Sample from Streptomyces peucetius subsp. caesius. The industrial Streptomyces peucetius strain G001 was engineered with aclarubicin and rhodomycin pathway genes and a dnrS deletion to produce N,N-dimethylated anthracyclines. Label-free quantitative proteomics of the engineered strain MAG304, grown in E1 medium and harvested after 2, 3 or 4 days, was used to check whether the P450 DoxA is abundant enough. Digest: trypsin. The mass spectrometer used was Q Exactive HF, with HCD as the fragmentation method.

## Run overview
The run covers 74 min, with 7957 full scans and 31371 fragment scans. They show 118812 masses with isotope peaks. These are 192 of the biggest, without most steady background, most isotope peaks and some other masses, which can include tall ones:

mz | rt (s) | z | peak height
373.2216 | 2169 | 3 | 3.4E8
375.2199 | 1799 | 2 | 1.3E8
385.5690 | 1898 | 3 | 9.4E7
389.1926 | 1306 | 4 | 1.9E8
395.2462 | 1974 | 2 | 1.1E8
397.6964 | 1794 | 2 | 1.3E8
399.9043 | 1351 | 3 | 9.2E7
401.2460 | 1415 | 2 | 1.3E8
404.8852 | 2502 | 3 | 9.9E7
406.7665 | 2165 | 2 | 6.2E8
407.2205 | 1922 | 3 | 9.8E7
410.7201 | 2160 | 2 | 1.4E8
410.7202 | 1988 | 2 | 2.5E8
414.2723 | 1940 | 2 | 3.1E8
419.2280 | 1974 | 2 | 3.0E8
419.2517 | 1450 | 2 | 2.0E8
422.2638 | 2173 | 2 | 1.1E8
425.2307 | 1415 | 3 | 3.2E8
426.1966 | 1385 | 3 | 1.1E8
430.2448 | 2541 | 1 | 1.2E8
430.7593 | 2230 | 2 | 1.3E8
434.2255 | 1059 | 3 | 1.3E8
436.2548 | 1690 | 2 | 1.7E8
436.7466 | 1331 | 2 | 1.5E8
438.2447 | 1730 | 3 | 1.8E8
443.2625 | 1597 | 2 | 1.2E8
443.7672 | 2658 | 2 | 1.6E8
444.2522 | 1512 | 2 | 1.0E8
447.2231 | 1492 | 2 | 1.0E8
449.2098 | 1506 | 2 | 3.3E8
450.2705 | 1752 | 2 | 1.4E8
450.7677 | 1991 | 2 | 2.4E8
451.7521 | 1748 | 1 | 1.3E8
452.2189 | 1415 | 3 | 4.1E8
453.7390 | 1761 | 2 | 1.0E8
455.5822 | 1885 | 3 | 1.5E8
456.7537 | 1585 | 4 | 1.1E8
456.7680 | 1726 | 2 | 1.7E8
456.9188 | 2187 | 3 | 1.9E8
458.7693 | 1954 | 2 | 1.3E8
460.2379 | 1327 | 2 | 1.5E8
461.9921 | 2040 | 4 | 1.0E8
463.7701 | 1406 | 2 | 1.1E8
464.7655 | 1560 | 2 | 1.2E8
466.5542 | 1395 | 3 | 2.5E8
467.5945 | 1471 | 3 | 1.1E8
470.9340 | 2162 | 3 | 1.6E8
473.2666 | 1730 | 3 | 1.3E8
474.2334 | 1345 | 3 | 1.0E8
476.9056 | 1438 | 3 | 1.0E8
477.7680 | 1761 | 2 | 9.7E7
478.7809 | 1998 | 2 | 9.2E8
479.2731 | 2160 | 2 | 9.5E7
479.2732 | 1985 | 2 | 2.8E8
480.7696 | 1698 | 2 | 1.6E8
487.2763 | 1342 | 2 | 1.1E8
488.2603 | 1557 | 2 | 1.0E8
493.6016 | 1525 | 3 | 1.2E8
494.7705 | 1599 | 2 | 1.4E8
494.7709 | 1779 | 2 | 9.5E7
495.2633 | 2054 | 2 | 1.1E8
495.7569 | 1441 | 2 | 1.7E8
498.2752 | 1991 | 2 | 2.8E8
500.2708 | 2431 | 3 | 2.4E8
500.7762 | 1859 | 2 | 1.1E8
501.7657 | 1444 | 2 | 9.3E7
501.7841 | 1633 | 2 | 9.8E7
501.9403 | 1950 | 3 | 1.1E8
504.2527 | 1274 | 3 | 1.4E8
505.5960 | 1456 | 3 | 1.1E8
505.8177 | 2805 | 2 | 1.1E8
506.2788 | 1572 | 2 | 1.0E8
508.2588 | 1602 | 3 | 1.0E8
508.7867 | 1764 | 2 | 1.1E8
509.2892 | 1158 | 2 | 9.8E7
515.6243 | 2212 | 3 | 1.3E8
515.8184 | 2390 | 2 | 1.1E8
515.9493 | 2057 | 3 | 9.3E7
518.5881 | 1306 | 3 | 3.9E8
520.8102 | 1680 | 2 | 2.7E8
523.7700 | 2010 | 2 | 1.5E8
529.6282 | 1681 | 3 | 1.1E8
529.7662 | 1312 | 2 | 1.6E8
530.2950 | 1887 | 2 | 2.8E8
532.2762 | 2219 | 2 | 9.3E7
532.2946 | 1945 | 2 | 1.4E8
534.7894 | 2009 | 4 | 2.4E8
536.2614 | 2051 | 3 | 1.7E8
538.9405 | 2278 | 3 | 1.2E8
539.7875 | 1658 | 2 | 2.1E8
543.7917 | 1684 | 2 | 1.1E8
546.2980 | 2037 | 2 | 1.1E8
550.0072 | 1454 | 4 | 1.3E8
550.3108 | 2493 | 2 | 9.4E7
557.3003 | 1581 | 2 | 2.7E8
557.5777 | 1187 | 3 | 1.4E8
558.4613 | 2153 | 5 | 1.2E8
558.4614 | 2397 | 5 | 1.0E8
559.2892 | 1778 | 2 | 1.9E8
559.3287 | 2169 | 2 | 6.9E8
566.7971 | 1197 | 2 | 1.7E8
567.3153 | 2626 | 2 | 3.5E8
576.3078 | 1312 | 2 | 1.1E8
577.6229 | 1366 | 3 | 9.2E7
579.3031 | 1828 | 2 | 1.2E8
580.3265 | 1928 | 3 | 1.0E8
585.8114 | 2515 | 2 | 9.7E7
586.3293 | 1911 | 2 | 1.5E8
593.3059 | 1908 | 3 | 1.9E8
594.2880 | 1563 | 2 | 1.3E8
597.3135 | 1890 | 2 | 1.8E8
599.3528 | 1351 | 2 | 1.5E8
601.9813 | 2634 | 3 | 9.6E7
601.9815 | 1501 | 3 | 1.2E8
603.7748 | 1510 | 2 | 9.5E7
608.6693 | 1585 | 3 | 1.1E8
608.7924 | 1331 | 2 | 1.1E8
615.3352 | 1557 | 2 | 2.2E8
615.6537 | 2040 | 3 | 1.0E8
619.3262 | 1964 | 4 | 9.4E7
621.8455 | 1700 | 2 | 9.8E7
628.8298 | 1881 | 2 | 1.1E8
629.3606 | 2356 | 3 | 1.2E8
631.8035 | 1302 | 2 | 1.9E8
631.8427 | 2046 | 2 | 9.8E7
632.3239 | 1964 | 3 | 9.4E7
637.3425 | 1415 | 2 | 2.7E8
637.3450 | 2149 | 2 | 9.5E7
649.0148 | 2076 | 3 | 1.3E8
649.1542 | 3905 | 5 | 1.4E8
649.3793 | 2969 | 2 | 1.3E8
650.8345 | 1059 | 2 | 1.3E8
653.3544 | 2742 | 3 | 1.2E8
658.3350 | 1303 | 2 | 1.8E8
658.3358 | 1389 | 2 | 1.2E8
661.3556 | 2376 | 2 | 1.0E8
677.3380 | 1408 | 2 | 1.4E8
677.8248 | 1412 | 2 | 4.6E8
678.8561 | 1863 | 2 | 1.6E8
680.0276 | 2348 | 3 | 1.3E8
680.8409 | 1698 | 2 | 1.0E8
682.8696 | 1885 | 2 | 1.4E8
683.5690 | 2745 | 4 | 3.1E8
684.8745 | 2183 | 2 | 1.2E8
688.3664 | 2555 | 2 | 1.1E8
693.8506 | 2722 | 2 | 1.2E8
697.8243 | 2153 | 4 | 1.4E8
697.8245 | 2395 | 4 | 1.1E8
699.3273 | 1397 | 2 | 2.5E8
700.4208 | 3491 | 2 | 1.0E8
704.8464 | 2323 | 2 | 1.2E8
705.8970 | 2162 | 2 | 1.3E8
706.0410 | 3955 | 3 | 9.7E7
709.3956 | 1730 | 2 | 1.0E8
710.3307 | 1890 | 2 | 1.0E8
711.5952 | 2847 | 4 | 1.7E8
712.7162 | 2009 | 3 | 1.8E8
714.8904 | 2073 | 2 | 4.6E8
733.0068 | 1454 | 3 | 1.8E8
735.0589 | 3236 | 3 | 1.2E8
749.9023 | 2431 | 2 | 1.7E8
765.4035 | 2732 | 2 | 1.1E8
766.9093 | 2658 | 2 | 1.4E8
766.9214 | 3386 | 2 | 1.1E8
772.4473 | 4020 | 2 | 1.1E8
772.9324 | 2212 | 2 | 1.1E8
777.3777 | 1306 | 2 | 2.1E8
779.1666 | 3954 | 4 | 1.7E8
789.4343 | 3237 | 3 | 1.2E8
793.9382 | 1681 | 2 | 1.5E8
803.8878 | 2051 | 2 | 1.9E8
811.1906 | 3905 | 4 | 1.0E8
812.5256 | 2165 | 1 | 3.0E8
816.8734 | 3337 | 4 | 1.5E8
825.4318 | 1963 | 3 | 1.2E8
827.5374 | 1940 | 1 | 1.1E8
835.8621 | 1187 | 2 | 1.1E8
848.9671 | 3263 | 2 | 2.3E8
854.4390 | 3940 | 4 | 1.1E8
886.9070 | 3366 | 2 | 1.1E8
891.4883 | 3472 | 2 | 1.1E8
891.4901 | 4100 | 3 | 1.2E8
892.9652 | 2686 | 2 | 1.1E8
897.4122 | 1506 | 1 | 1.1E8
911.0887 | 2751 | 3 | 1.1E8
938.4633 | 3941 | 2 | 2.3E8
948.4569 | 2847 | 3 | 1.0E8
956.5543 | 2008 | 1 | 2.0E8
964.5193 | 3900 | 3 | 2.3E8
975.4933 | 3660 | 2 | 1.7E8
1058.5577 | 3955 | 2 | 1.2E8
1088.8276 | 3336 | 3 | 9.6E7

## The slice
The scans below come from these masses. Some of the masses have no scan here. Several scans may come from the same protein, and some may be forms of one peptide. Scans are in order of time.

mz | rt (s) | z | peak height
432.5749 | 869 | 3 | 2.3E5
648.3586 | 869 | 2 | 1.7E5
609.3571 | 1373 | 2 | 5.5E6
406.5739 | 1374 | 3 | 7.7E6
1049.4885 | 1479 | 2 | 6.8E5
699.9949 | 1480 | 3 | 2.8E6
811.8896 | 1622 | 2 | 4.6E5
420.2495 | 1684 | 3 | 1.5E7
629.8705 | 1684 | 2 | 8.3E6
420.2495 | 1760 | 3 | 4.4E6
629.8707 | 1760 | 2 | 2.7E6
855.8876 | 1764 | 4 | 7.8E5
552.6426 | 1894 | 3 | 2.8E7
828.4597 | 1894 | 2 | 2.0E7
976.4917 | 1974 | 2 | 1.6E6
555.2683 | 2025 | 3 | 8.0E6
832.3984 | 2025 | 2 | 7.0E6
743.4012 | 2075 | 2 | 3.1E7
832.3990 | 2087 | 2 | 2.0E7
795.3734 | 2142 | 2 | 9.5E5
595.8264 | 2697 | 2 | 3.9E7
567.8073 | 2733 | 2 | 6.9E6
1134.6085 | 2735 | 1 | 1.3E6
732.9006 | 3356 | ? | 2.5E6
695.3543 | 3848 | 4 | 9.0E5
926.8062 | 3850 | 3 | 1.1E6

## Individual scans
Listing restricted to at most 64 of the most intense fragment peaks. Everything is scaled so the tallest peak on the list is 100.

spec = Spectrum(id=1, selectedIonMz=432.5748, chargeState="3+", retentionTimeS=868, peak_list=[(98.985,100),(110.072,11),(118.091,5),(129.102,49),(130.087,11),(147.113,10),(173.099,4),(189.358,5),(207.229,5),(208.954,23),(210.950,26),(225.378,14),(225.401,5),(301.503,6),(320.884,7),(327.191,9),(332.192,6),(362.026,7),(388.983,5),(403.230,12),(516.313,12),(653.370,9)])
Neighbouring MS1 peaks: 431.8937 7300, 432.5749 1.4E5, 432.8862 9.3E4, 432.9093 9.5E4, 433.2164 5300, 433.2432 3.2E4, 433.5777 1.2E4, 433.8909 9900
Interpretation: KADAEKHIAGGAK (90%)
Explained peaks: immonium H = 110.072 | y1-H2O = 129.102 | y1-NH3 = 130.087 | y1 = 147.113 | y7(2+) = 327.191 | y4 = 332.192 | y5 = 403.230 | y6 = 516.313 | y7 = 653.370

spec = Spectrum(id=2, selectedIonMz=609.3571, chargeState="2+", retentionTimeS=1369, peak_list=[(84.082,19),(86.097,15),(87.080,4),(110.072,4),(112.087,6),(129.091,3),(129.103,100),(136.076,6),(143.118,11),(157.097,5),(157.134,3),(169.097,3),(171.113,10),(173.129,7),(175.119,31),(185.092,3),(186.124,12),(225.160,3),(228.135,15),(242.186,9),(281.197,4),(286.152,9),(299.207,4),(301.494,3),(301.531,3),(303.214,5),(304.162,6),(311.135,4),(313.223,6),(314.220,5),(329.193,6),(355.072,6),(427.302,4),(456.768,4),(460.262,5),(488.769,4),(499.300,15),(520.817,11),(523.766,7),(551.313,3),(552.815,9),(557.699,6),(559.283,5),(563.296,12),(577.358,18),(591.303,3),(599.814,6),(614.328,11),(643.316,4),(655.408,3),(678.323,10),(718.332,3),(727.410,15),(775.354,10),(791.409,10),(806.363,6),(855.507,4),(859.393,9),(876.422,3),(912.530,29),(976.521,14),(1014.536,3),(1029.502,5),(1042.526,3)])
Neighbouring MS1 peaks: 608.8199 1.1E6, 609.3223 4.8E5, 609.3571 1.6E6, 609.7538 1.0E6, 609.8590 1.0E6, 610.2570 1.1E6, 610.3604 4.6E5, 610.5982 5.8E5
Interpretation: LKGKLDGIAM(ox)R (99%)
Explained peaks: immonium K-NH3 = 84.082 | immonium L/I = 86.097 | immonium R-NH3 = 112.087 | y1 = 175.119 | b2-NH3 = 225.160 | b2 = 242.186 | b3-H2O = 281.197 | b3 = 299.207 | KGK internal = 314.220 | y3-CH4SO = 329.193 | b4 = 427.302 | y9-CH4SO(2+) = 456.768 | y8(2+) = 460.262 | y9(2+) = 488.769 | y5-CH4SO = 499.300 | y10-CH4SO(2+) = 520.817 | y10(2+) = 552.815 | y5 = 563.296 | precursor-CH4SO(2+) = 577.358 | y6-CH4SO = 614.328 | b6 = 655.408 | y6 = 678.323 | y7-CH4SO = 727.410 | y7 = 791.409 | y8-CH4SO = 855.507 | y9-CH4SO = 912.530 | y9 = 976.521

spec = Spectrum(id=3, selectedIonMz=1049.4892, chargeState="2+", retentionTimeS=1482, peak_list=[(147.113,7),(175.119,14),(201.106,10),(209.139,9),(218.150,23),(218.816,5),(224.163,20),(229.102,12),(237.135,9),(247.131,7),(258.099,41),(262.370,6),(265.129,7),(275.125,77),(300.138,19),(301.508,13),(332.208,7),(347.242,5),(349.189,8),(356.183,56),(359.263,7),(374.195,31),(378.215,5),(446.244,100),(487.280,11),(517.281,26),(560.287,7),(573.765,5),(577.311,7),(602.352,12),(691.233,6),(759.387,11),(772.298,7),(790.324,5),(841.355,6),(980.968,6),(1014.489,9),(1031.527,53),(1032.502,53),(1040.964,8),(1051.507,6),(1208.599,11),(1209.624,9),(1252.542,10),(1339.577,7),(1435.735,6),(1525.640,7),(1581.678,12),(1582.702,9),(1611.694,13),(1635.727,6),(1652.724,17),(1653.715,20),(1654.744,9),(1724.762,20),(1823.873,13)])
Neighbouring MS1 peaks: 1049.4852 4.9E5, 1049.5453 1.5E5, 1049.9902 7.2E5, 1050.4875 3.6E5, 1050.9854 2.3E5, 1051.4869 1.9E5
Interpretation: HHVISNASC(cam)TTNC(cam)VAPMAK (99%)
Explained peaks: y1 = 147.113 | PM-CO internal = 201.106 | HV-CO internal = 209.139 | y2 = 218.150 | PM internal = 229.102 | HV internal = 237.135 | a2 = 247.131 | b2 = 275.125 | APM internal = 300.138 | y3 = 349.189 | b3-H2O = 356.183 | b3 = 374.195 | y4 = 446.244 | b4 = 487.280 | y5 = 517.281 | b7 = 759.387 | y18(2+) = 980.968 | precursor-NH3(2+) = 1040.964 | y11 = 1252.542 | y12 = 1339.577 | b14 = 1581.678 | y15 = 1611.694 | b15-NH3 = 1635.727 | b15 = 1652.724 | b15 13C = 1653.715 | y16 = 1724.762 | y17 = 1823.873

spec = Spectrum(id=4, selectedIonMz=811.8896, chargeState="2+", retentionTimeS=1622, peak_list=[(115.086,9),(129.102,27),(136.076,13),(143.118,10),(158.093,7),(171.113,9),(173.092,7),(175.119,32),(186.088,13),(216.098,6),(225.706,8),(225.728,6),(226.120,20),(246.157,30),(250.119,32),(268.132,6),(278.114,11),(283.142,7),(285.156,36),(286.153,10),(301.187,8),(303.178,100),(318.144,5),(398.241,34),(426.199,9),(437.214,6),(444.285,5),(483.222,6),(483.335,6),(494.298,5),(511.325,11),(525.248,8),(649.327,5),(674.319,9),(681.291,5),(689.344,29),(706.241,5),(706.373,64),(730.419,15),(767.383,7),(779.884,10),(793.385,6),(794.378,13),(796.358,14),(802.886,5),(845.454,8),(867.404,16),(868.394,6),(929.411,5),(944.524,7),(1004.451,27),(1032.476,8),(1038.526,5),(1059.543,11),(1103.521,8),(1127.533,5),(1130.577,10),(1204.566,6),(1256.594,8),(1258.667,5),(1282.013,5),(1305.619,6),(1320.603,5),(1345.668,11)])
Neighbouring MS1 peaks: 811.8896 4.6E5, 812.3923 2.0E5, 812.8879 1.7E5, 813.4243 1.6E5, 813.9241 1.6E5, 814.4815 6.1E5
Interpretation: GLM(ox)TTVHAYTNDQR (99%)
Explained peaks: immonium Y = 136.076 | a2 = 143.118 | y1-NH3 = 158.093 | b2 = 171.113 | y1 = 175.119 | y2-NH3 = 286.153 | y2 = 303.178 | b3 = 318.144 | precursor-CH4SO(2+) = 779.884 | y6 = 796.358 | precursor-H2O(2+) = 802.886 | y7 = 867.404 | y8 = 1004.451 | y9 = 1103.521 | y10 = 1204.566 | b12-CH4SO = 1256.594 | y11 = 1305.619 | b12 = 1320.603

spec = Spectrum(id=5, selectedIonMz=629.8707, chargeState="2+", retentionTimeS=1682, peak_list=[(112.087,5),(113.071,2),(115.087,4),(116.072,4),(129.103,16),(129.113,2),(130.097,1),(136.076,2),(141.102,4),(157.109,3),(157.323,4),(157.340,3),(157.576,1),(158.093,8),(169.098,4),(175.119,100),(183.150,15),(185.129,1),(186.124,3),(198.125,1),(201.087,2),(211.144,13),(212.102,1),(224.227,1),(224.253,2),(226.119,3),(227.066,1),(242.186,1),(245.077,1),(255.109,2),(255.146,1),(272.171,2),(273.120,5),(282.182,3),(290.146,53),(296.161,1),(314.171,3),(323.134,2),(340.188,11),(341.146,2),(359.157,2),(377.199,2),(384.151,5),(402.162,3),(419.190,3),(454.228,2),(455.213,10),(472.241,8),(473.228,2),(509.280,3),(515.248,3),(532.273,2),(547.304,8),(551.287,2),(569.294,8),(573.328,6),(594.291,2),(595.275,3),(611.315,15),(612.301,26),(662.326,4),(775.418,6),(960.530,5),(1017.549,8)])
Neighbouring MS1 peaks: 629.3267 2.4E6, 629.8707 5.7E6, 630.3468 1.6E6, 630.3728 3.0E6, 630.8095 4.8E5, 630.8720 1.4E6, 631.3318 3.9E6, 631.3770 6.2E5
Against scan 2, the neutral mass is about 41.03 Da heavier. Recurring here: that scan's b2 and y1. Shifted by that mass, divided by the ion's charge: that scan's y9 to 1017.549, y9(2+) to 509.280, y10(2+) to 573.328.
Interpretation: LKGK(cam)LDGIAMR (90%)
Explained peaks: immonium R-NH3 = 112.087 | immonium R = 129.113 | y1-H2O = 157.109 | y1-NH3 = 158.093 | y1 = 175.119 | b2 = 242.186 | b3-NH3 = 282.182 | y3 = 377.199 | y9(2+) = 509.280 | y5 = 547.304 | y10(2+) = 573.328 | y6 = 662.326 | y7 = 775.418 | y8 = 960.530 | y9 = 1017.549

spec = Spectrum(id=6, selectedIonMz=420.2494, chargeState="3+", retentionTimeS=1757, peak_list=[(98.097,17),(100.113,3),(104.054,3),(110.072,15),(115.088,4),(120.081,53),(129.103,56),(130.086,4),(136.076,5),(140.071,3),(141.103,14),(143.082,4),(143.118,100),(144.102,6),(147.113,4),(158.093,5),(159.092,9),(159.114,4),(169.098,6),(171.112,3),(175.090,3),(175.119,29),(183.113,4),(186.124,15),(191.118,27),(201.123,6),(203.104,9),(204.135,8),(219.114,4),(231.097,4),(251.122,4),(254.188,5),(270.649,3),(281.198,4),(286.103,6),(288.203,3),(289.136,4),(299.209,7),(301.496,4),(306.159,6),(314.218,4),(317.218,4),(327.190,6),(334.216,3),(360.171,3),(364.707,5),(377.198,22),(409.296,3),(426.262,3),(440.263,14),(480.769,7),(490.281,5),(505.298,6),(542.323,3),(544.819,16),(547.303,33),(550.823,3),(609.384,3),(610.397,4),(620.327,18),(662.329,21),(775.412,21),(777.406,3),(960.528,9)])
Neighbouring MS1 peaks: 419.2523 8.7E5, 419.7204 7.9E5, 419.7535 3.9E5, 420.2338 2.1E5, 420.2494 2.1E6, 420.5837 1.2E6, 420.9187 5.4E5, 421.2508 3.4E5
Same neutral mass as scan 5, at another charge. A modification may sit on another residue here, which would move the fragments between the two sites. Shared peaks include scan 5's y1, y3, y5, y6 and y7.
Interpretation: (cam)-LKGKLDGIAMR (85%)
Explained peaks: immonium M = 104.054 | b2-H2O(2+) = 141.103 | a1 = 143.118 | y1-NH3 = 158.093 | b1 = 171.112 | y1 = 175.119 | KG internal = 186.124 | b2-H2O = 281.198 | y2-NH3 = 289.136 | b2 = 299.209 | y2 = 306.159 | KGK internal = 314.218 | y3-NH3 = 360.171 | y3 = 377.198 | y9(2+) = 480.769 | y4 = 490.281 | y10(2+) = 544.819 | y5 = 547.303 | y6 = 662.329 | y7 = 775.412 | y9 = 960.528

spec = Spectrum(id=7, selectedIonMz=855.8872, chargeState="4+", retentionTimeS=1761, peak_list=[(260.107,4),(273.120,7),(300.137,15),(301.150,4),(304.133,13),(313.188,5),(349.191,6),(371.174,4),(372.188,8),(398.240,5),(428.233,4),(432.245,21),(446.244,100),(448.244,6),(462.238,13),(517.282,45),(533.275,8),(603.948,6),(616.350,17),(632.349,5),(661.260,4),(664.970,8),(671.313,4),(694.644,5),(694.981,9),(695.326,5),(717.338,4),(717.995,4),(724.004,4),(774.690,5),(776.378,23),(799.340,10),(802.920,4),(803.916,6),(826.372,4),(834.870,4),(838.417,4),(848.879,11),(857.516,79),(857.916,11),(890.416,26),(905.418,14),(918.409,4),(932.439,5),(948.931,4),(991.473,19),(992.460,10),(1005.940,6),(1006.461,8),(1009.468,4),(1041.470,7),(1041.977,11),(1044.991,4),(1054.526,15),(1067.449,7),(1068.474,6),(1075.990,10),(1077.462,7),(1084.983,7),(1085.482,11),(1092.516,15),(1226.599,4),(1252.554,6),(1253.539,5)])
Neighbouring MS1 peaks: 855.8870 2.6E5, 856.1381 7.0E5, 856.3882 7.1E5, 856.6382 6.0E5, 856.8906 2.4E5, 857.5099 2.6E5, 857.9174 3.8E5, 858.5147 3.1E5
Against scan 3, the neutral mass is about 1322.56 Da heavier. Shared peaks include that scan's y3, y4, y5 and y11.
Interpretation: M(ox)GVNQDKYDAANHHVISNASC(cam)TTNC(cam)VAPMAK (99%)
Explained peaks: C(cam)V internal = 260.107 | SNA internal = 273.120 | APM internal = 300.137 | b3 = 304.133 | y3 = 349.191 | APMA internal = 371.174 | QDK internal = 372.188 | y4-H2O = 428.233 | y4 = 446.244 | y5 = 517.282 | b16(3+) = 603.948 | y6 = 616.350 | b6 = 661.260 | b19(3+) = 694.644 | b19(3+) 13C = 694.981 | y7 = 776.378 | b14(2+) = 799.340 | b15(2+) = 848.879 | y8 = 890.416 | b16(2+) = 905.418 | b17(2+) = 948.931 | y9 = 991.473 | b18(2+) = 1005.940 | b19(2+) = 1041.470 | b19(2+) 13C = 1041.977 | b9 = 1067.449 | b29(3+) = 1068.474 | b20-H2O(2+) = 1075.990 | b20(2+) = 1084.983 | b20(2+) 13C = 1085.482 | y10 = 1092.516 | y11 = 1252.554

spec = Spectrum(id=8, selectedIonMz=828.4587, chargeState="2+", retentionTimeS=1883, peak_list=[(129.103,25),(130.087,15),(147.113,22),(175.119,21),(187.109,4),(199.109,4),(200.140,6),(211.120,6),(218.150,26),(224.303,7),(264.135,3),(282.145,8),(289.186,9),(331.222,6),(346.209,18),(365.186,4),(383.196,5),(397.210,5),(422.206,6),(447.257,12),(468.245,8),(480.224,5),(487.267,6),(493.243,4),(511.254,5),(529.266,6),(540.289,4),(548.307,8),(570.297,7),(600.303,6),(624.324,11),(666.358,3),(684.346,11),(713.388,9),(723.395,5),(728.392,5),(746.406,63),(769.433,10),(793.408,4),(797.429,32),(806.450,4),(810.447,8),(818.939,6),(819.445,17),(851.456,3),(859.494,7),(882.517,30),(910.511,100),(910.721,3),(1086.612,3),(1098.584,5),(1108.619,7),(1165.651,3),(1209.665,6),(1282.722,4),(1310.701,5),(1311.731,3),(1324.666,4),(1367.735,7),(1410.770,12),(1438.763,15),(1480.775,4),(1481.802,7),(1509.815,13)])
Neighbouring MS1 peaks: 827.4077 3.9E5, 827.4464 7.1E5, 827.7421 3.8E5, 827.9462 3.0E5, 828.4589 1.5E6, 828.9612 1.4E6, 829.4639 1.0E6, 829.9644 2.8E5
Interpretation: ARAAAENIIPTTTGAAK (99%)
Explained peaks: y1-H2O = 129.103 | y1-NH3 = 130.087 | y1 = 147.113 | PT internal = 199.109 | y2-H2O = 200.140 | b2-NH3 = 211.120 | y2 = 218.150 | y3 = 289.186 | y4 = 346.209 | y8-NH3(2+) = 365.186 | y5 = 447.257 | PTTTGA internal = 529.266 | y6 = 548.307 | b6 = 570.297 | b7 = 684.346 | y8-H2O = 728.392 | y8 = 746.406 | a8 = 769.433 | b8 = 797.429 | precursor-H2O(2+) = 819.445 | y9 = 859.494 | a9 = 882.517 | b9 = 910.511 | y11 = 1086.612 | b11 = 1108.619 | b12 = 1209.665 | a13 = 1282.722 | b13 = 1310.701 | b14 = 1367.735 | y15-H2O = 1410.770 | b15 = 1438.763 | a16 = 1481.802 | b16 = 1509.815

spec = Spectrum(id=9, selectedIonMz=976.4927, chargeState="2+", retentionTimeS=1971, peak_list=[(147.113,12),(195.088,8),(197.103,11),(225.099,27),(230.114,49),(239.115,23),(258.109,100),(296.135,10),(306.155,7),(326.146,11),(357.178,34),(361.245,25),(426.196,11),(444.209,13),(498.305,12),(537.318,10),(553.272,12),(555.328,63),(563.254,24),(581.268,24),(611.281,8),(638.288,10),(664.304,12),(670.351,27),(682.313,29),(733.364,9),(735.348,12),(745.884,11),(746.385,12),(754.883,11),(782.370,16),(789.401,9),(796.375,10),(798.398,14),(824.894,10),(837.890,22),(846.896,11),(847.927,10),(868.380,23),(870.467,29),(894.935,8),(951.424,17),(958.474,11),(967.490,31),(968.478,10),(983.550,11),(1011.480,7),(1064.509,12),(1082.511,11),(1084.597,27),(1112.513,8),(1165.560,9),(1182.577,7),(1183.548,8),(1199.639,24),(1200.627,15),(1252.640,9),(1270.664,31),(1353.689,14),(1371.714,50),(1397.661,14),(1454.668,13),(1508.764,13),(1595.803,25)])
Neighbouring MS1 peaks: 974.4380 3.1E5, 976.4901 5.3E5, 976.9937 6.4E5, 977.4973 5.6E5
Interpretation: (cam)-AEVSHTADTITVDGHTIK (70%)
Explained peaks: y1 = 147.113 | GH internal = 195.088 | SH-CO internal = 197.103 | SH internal = 225.099 | a2 = 230.114 | HT internal = 239.115 | b2 = 258.109 | GHT internal = 296.135 | SHT internal = 326.146 | b3 = 357.178 | y3 = 361.245 | b4-H2O = 426.196 | b4 = 444.209 | y4 = 498.305 | y5-H2O = 537.318 | a5 = 553.272 | y5 = 555.328 | b5-H2O = 563.254 | b5 = 581.268 | b6-H2O = 664.304 | y6 = 670.351 | b6 = 682.313 | b7-H2O = 735.348 | y14-H2O(2+) = 745.884 | y14-NH3(2+) = 746.385 | y14(2+) = 754.883 | y15-H2O(2+) = 789.401 | b15(2+) = 796.375 | y15(2+) = 798.398 | b16-H2O(2+) = 837.890 | b16(2+) = 846.896 | y16(2+) = 847.927 | b8 = 868.380 | y8 = 870.467 | b9-H2O = 951.424 | precursor-H2O(2+) = 967.490 | y9 = 983.550 | b10-H2O = 1064.509 | b10 = 1082.511 | y10 = 1084.597 | b11-H2O = 1165.560 | b11 = 1183.548 | y11 = 1199.639 | y12-H2O = 1252.640 | y12 = 1270.664 | y13-H2O = 1353.689 | y13 = 1371.714 | b13 = 1397.661 | b14 = 1454.668 | y14 = 1508.764 | y15 = 1595.803

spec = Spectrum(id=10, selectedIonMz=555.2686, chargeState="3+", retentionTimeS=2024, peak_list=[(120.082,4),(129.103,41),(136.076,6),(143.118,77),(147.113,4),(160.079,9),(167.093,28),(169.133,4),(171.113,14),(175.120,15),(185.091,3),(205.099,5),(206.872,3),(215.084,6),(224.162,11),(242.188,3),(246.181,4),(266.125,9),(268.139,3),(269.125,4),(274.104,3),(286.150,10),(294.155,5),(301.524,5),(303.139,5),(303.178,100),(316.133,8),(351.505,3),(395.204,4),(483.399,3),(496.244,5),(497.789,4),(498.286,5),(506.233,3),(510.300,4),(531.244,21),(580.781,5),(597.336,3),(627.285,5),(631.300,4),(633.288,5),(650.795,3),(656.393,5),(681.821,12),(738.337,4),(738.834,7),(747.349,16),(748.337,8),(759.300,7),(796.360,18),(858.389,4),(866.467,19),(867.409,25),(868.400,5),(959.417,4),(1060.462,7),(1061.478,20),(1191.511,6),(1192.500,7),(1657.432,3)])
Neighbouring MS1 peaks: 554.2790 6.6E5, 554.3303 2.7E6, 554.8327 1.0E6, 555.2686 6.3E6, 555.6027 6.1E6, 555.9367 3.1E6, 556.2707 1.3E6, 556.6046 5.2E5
Relative to scan 4, the neutral mass is about 41.02 Da heavier. Shared peaks include scan 4's b2, y1, y2, y6 and y7.
Interpretation: GLMTTVH(cam)AYTNDQR (90%)
Explained peaks: immonium Y = 136.076 | a2 = 143.118 | b2 = 171.113 | y1 = 175.120 | H(cam)A internal = 266.125 | y2-NH3 = 286.150 | VH(cam) internal = 294.155 | y2 = 303.178 | TVH(cam) internal = 395.204 | y8(2+) = 531.244 | y9(2+) = 580.781 | y10(2+) = 631.300 | y5 = 633.288 | y11(2+) = 681.821 | y12-H2O(2+) = 738.337 | y12-NH3(2+) = 738.834 | y12(2+) = 747.349 | y6 = 796.360 | y7 = 867.409 | y8 = 1061.478

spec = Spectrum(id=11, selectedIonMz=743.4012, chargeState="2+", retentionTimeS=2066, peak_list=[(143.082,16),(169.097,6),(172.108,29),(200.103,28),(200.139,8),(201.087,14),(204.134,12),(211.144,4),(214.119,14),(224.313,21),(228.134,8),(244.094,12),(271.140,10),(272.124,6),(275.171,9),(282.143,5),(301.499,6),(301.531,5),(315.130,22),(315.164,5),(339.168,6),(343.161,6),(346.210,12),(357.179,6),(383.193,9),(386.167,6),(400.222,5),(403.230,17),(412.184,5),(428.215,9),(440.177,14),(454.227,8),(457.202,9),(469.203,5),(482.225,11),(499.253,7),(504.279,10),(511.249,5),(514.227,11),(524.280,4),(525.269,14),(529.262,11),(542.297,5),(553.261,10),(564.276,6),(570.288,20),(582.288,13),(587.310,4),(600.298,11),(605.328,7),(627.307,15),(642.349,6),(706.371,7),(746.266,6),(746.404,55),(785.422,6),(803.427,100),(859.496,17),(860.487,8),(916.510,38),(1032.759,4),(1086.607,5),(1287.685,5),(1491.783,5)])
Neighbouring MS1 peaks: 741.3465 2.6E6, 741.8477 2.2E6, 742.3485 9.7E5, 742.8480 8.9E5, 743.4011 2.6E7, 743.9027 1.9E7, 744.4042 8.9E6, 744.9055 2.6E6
Interpretation: no reliable match

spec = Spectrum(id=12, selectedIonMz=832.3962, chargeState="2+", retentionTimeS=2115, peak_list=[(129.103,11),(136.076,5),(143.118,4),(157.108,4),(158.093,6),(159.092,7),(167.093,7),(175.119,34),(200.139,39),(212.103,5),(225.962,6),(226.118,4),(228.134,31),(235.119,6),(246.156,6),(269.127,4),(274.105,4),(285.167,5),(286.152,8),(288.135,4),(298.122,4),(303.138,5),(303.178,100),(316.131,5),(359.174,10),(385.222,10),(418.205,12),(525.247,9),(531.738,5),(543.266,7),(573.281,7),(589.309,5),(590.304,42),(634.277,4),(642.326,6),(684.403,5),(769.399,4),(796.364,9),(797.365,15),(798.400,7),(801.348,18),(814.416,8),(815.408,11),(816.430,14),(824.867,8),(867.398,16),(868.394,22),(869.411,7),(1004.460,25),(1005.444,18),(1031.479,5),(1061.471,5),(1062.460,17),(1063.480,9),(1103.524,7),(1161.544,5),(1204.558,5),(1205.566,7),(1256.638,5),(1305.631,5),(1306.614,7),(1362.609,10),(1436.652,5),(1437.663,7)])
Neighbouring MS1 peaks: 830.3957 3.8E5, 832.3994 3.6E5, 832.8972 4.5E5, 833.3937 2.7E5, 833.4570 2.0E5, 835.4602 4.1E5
The same neutral mass as scan 10, in a different charge state, but 2 min later. A modification may sit on another residue here, which would move the fragments between the two sites. Recurring here: scan 10's y1, y2, y6 and y7.
Interpretation: (cam)-GLMTTVHAYTNDQR (70%)
Explained peaks: immonium Y = 136.076 | y1-H2O = 157.108 | y1-NH3 = 158.093 | y1 = 175.119 | a2 = 200.139 | b2 = 228.134 | y2-H2O = 285.167 | y2-NH3 = 286.152 | y2 = 303.178 | b3 = 359.174 | y3 = 418.205 | b5-H2O = 543.266 | b6-H2O = 642.326 | y6 = 796.364 | y7 = 867.398 | y8 = 1004.460 | y9 = 1103.524 | y11 = 1305.631 | y12 = 1436.652 | y12 13C = 1437.663

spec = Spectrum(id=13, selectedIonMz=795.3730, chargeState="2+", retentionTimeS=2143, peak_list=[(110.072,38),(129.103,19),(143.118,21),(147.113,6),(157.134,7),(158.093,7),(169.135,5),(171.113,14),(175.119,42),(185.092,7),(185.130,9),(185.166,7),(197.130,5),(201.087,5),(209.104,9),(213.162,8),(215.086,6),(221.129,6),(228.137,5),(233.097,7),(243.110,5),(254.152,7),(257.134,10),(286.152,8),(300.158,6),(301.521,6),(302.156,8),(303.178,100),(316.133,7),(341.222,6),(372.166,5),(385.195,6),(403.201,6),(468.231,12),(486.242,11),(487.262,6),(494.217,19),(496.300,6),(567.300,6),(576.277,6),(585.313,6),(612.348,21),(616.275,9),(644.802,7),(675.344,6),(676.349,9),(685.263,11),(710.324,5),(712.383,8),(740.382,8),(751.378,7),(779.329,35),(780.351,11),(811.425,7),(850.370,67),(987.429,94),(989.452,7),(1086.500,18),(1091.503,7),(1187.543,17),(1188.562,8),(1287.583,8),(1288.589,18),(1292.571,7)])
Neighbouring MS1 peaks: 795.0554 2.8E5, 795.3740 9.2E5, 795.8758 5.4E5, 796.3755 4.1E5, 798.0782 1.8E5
Compared with scan 10, the neutral mass is about 74.05 Da lighter. Recurring here: that scan's b2, y1 and y2. Shifted by that mass, divided by the ion's charge: that scan's y8 to 987.429, y8(2+) to 494.217, y11(2+) to 644.802, y12(2+) to 710.324.
Interpretation: GLMTTVHAYTN(-nh3)DQR (70%)
Explained peaks: immonium H = 110.072 | a2 = 143.118 | y1-NH3 = 158.093 | b2 = 171.113 | y1 = 175.119 | HA internal = 209.104 | MT-H2O internal = 215.086 | MT internal = 233.097 | y2-NH3 = 286.152 | b3 = 302.156 | y2 = 303.178 | HAY internal = 372.166 | b4-H2O = 385.195 | b4 = 403.201 | b5-H2O = 486.242 | y8(2+) = 494.217 | b6-H2O = 585.313 | y5 = 616.275 | y11(2+) = 644.802 | y12(2+) = 710.324 | a7 = 712.383 | b7 = 740.382 | y6 = 779.329 | b8 = 811.425 | y7 = 850.370 | y8 = 987.429 | y9 = 1086.500 | y10 = 1187.543 | b12 = 1287.583 | y11 = 1288.589

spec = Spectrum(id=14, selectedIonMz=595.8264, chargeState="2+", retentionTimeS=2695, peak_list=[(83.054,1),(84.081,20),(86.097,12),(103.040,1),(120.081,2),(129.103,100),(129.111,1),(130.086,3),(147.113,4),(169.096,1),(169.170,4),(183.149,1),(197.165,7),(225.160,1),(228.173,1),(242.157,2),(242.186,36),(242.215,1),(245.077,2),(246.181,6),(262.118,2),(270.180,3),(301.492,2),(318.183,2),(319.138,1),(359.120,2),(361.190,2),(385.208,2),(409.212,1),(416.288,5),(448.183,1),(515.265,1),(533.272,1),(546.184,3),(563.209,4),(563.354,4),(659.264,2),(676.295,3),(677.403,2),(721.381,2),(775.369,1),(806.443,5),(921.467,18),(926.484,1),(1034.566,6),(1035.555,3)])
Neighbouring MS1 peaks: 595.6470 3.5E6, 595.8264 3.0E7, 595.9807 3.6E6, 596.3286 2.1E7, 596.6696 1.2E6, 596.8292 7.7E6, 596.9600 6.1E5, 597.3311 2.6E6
Interpretation: (cam)-VLDENFGIVK (90%)
Explained peaks: immonium K-NH3 = 84.081 | immonium L/I = 86.097 | immonium F = 120.081 | a1 = 129.103 | y1-NH3 = 130.086 | y1 = 147.113 | a2 = 242.186 | DE internal = 245.077 | y2 = 246.181 | NF internal = 262.118 | b2 = 270.180 | FGI internal = 318.183 | NFG internal = 319.138 | DEN internal = 359.120 | b3 = 385.208 | y4 = 416.288 | ENFG internal = 448.183 | y5 = 563.354 | y6 = 677.403 | b6 = 775.369 | y7 = 806.443 | y8 = 921.467 | y9 = 1034.566

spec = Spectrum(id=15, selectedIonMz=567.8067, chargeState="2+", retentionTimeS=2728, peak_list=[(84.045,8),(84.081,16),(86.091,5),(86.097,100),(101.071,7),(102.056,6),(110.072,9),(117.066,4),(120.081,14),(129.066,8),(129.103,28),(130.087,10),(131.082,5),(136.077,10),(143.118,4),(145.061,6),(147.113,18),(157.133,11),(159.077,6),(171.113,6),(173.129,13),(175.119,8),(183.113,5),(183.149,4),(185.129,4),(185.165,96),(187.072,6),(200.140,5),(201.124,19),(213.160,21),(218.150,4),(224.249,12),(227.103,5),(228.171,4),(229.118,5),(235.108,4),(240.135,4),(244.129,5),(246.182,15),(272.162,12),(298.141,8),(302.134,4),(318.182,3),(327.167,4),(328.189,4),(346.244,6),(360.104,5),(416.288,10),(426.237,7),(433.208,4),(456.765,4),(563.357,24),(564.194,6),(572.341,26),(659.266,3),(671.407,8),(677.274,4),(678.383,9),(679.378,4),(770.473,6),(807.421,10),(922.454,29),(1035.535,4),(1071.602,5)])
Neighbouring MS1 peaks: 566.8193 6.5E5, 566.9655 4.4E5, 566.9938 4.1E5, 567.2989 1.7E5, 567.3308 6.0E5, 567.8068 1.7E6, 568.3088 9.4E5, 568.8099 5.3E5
Compared with scan 14, this peptide measures about 56.04 Da lighter. Recurring here: scan 14's y1, y2, y4 and y5.
Interpretation: VLDEN(deam)FGIVK (99%)
Explained peaks: immonium E-H2O = 84.045 | immonium K-NH3 = 84.081 | immonium L/I = 86.097 | immonium E = 102.056 | immonium F = 120.081 | y1-H2O = 129.103 | y1-NH3 = 130.087 | GI-CO internal = 143.118 | y1 = 147.113 | GI internal = 171.113 | a2 = 185.165 | LD-CO internal = 201.124 | b2 = 213.160 | y2-H2O = 228.171 | LD internal = 229.118 | y2 = 246.182 | FGI internal = 318.182 | b3 = 328.189 | DEN(deam) internal = 360.104 | y4 = 416.288 | N(deam)FGI internal = 433.208 | y5 = 563.357 | y6 = 678.383 | y7 = 807.421 | y8 = 922.454 | y9 = 1035.535

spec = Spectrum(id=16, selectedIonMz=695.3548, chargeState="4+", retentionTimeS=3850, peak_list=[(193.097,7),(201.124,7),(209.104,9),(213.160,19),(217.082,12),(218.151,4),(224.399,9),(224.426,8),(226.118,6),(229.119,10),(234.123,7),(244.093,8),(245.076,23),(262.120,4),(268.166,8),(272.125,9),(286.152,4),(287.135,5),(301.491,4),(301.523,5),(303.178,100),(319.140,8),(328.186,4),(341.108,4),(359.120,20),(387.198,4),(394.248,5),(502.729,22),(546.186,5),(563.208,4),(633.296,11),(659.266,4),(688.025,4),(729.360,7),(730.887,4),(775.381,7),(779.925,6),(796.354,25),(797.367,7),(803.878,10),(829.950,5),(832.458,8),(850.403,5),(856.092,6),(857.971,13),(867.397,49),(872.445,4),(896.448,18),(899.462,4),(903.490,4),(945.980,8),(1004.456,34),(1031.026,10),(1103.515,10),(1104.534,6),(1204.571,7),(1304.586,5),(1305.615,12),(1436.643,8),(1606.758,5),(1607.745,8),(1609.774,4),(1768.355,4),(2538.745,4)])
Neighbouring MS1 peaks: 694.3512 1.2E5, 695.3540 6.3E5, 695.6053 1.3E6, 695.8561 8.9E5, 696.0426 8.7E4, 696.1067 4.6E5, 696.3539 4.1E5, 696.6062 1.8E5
Relative to scan 10, this peptide measures about 1114.61 Da heavier. Shared peaks include that scan's y2, y5, y6 and y7.
Interpretation: VLDENFGIVK(cam)GLMTTVHAYTNDQR (90%)
Explained peaks: TV internal = 201.124 | HA internal = 209.104 | b2 = 213.160 | DE-CO internal = 217.082 | LD internal = 229.119 | NF-CO internal = 234.123 | EN internal = 244.093 | DE internal = 245.076 | NF internal = 262.120 | y2-NH3 = 286.152 | y2 = 303.178 | NFG internal = 319.140 | b3 = 328.186 | DEN-H2O internal = 341.108 | DEN internal = 359.120 | y8(2+) = 502.729 | y5 = 633.296 | y13(2+) = 775.381 | y6 = 796.354 | y14(2+) = 803.878 | y22(3+) = 856.092 | y7 = 867.397 | y15(2+) = 896.448 | y16(2+) = 945.980 | y8 = 1004.456 | y18(2+) = 1031.026 | y9 = 1103.515 | y10 = 1204.571 | y11 = 1305.615 | y12 = 1436.643 | y14 = 1606.758

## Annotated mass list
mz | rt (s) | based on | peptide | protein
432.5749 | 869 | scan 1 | KADAEKHIAGGAK | gap
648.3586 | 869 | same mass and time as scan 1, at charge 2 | KADAEKHIAGGAK | gap
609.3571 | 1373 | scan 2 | LKGKLDGIAM(ox)R | gap
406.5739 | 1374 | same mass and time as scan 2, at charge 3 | LKGKLDGIAM(ox)R | gap
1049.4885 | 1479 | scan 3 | HHVISNASC(cam)TTNC(cam)VAPMAK | gap
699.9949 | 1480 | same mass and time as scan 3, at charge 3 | HHVISNASC(cam)TTNC(cam)VAPMAK | gap
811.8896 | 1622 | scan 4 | GLM(ox)TTVHAYTNDQR | gap
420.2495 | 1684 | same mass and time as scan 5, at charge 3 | LKGK(cam)LDGIAMR | gap
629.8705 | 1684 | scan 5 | LKGK(cam)LDGIAMR | gap
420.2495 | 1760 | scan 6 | (cam)-LKGKLDGIAMR | gap
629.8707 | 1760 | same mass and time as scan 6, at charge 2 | (cam)-LKGKLDGIAMR | gap
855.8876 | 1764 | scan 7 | M(ox)GVNQDKYDAANHHVISNASC(cam)TTNC(cam)VAPMAK | gap
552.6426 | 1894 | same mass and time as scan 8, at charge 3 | ARAAAENIIPTTTGAAK | gap
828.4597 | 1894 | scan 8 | ARAAAENIIPTTTGAAK | gap
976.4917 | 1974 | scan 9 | (cam)-AEVSHTADTITVDGHTIK (uncertain) | gap, if the peptide is right
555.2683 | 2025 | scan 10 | GLMTTVH(cam)AYTNDQR | gap
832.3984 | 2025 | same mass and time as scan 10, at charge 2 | GLMTTVH(cam)AYTNDQR | gap
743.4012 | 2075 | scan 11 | unknown | -
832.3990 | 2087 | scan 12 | (cam)-GLMTTVHAYTNDQR (uncertain) | gap, if the peptide is right
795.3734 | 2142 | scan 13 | GLMTTVHAYTN(-nh3)DQR (uncertain) | gap, if the peptide is right
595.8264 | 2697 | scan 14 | (cam)-VLDENFGIVK | gap
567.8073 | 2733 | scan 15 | VLDEN(deam)FGIVK | gap
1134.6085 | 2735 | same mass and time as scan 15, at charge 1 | VLDEN(deam)FGIVK | gap
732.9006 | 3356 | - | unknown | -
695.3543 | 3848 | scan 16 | VLDENFGIVK(cam)GLMTTVHAYTNDQR | gap
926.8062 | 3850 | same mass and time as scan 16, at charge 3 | VLDENFGIVK(cam)GLMTTVHAYTNDQR | gap

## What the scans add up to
- Scans 1, 2, 3, 4, 5, 6, 7, 8, 10, 14, 15 and 16: 8 peptides of Type I glyceraldehyde-3-phosphate dehydrogenase (gap, A0ABY6I3E6). These scans cover residues 104-116, 133-187, 199-215 and 224-234 of its 336 residues. Scans 9, 12 and 13 may belong here too.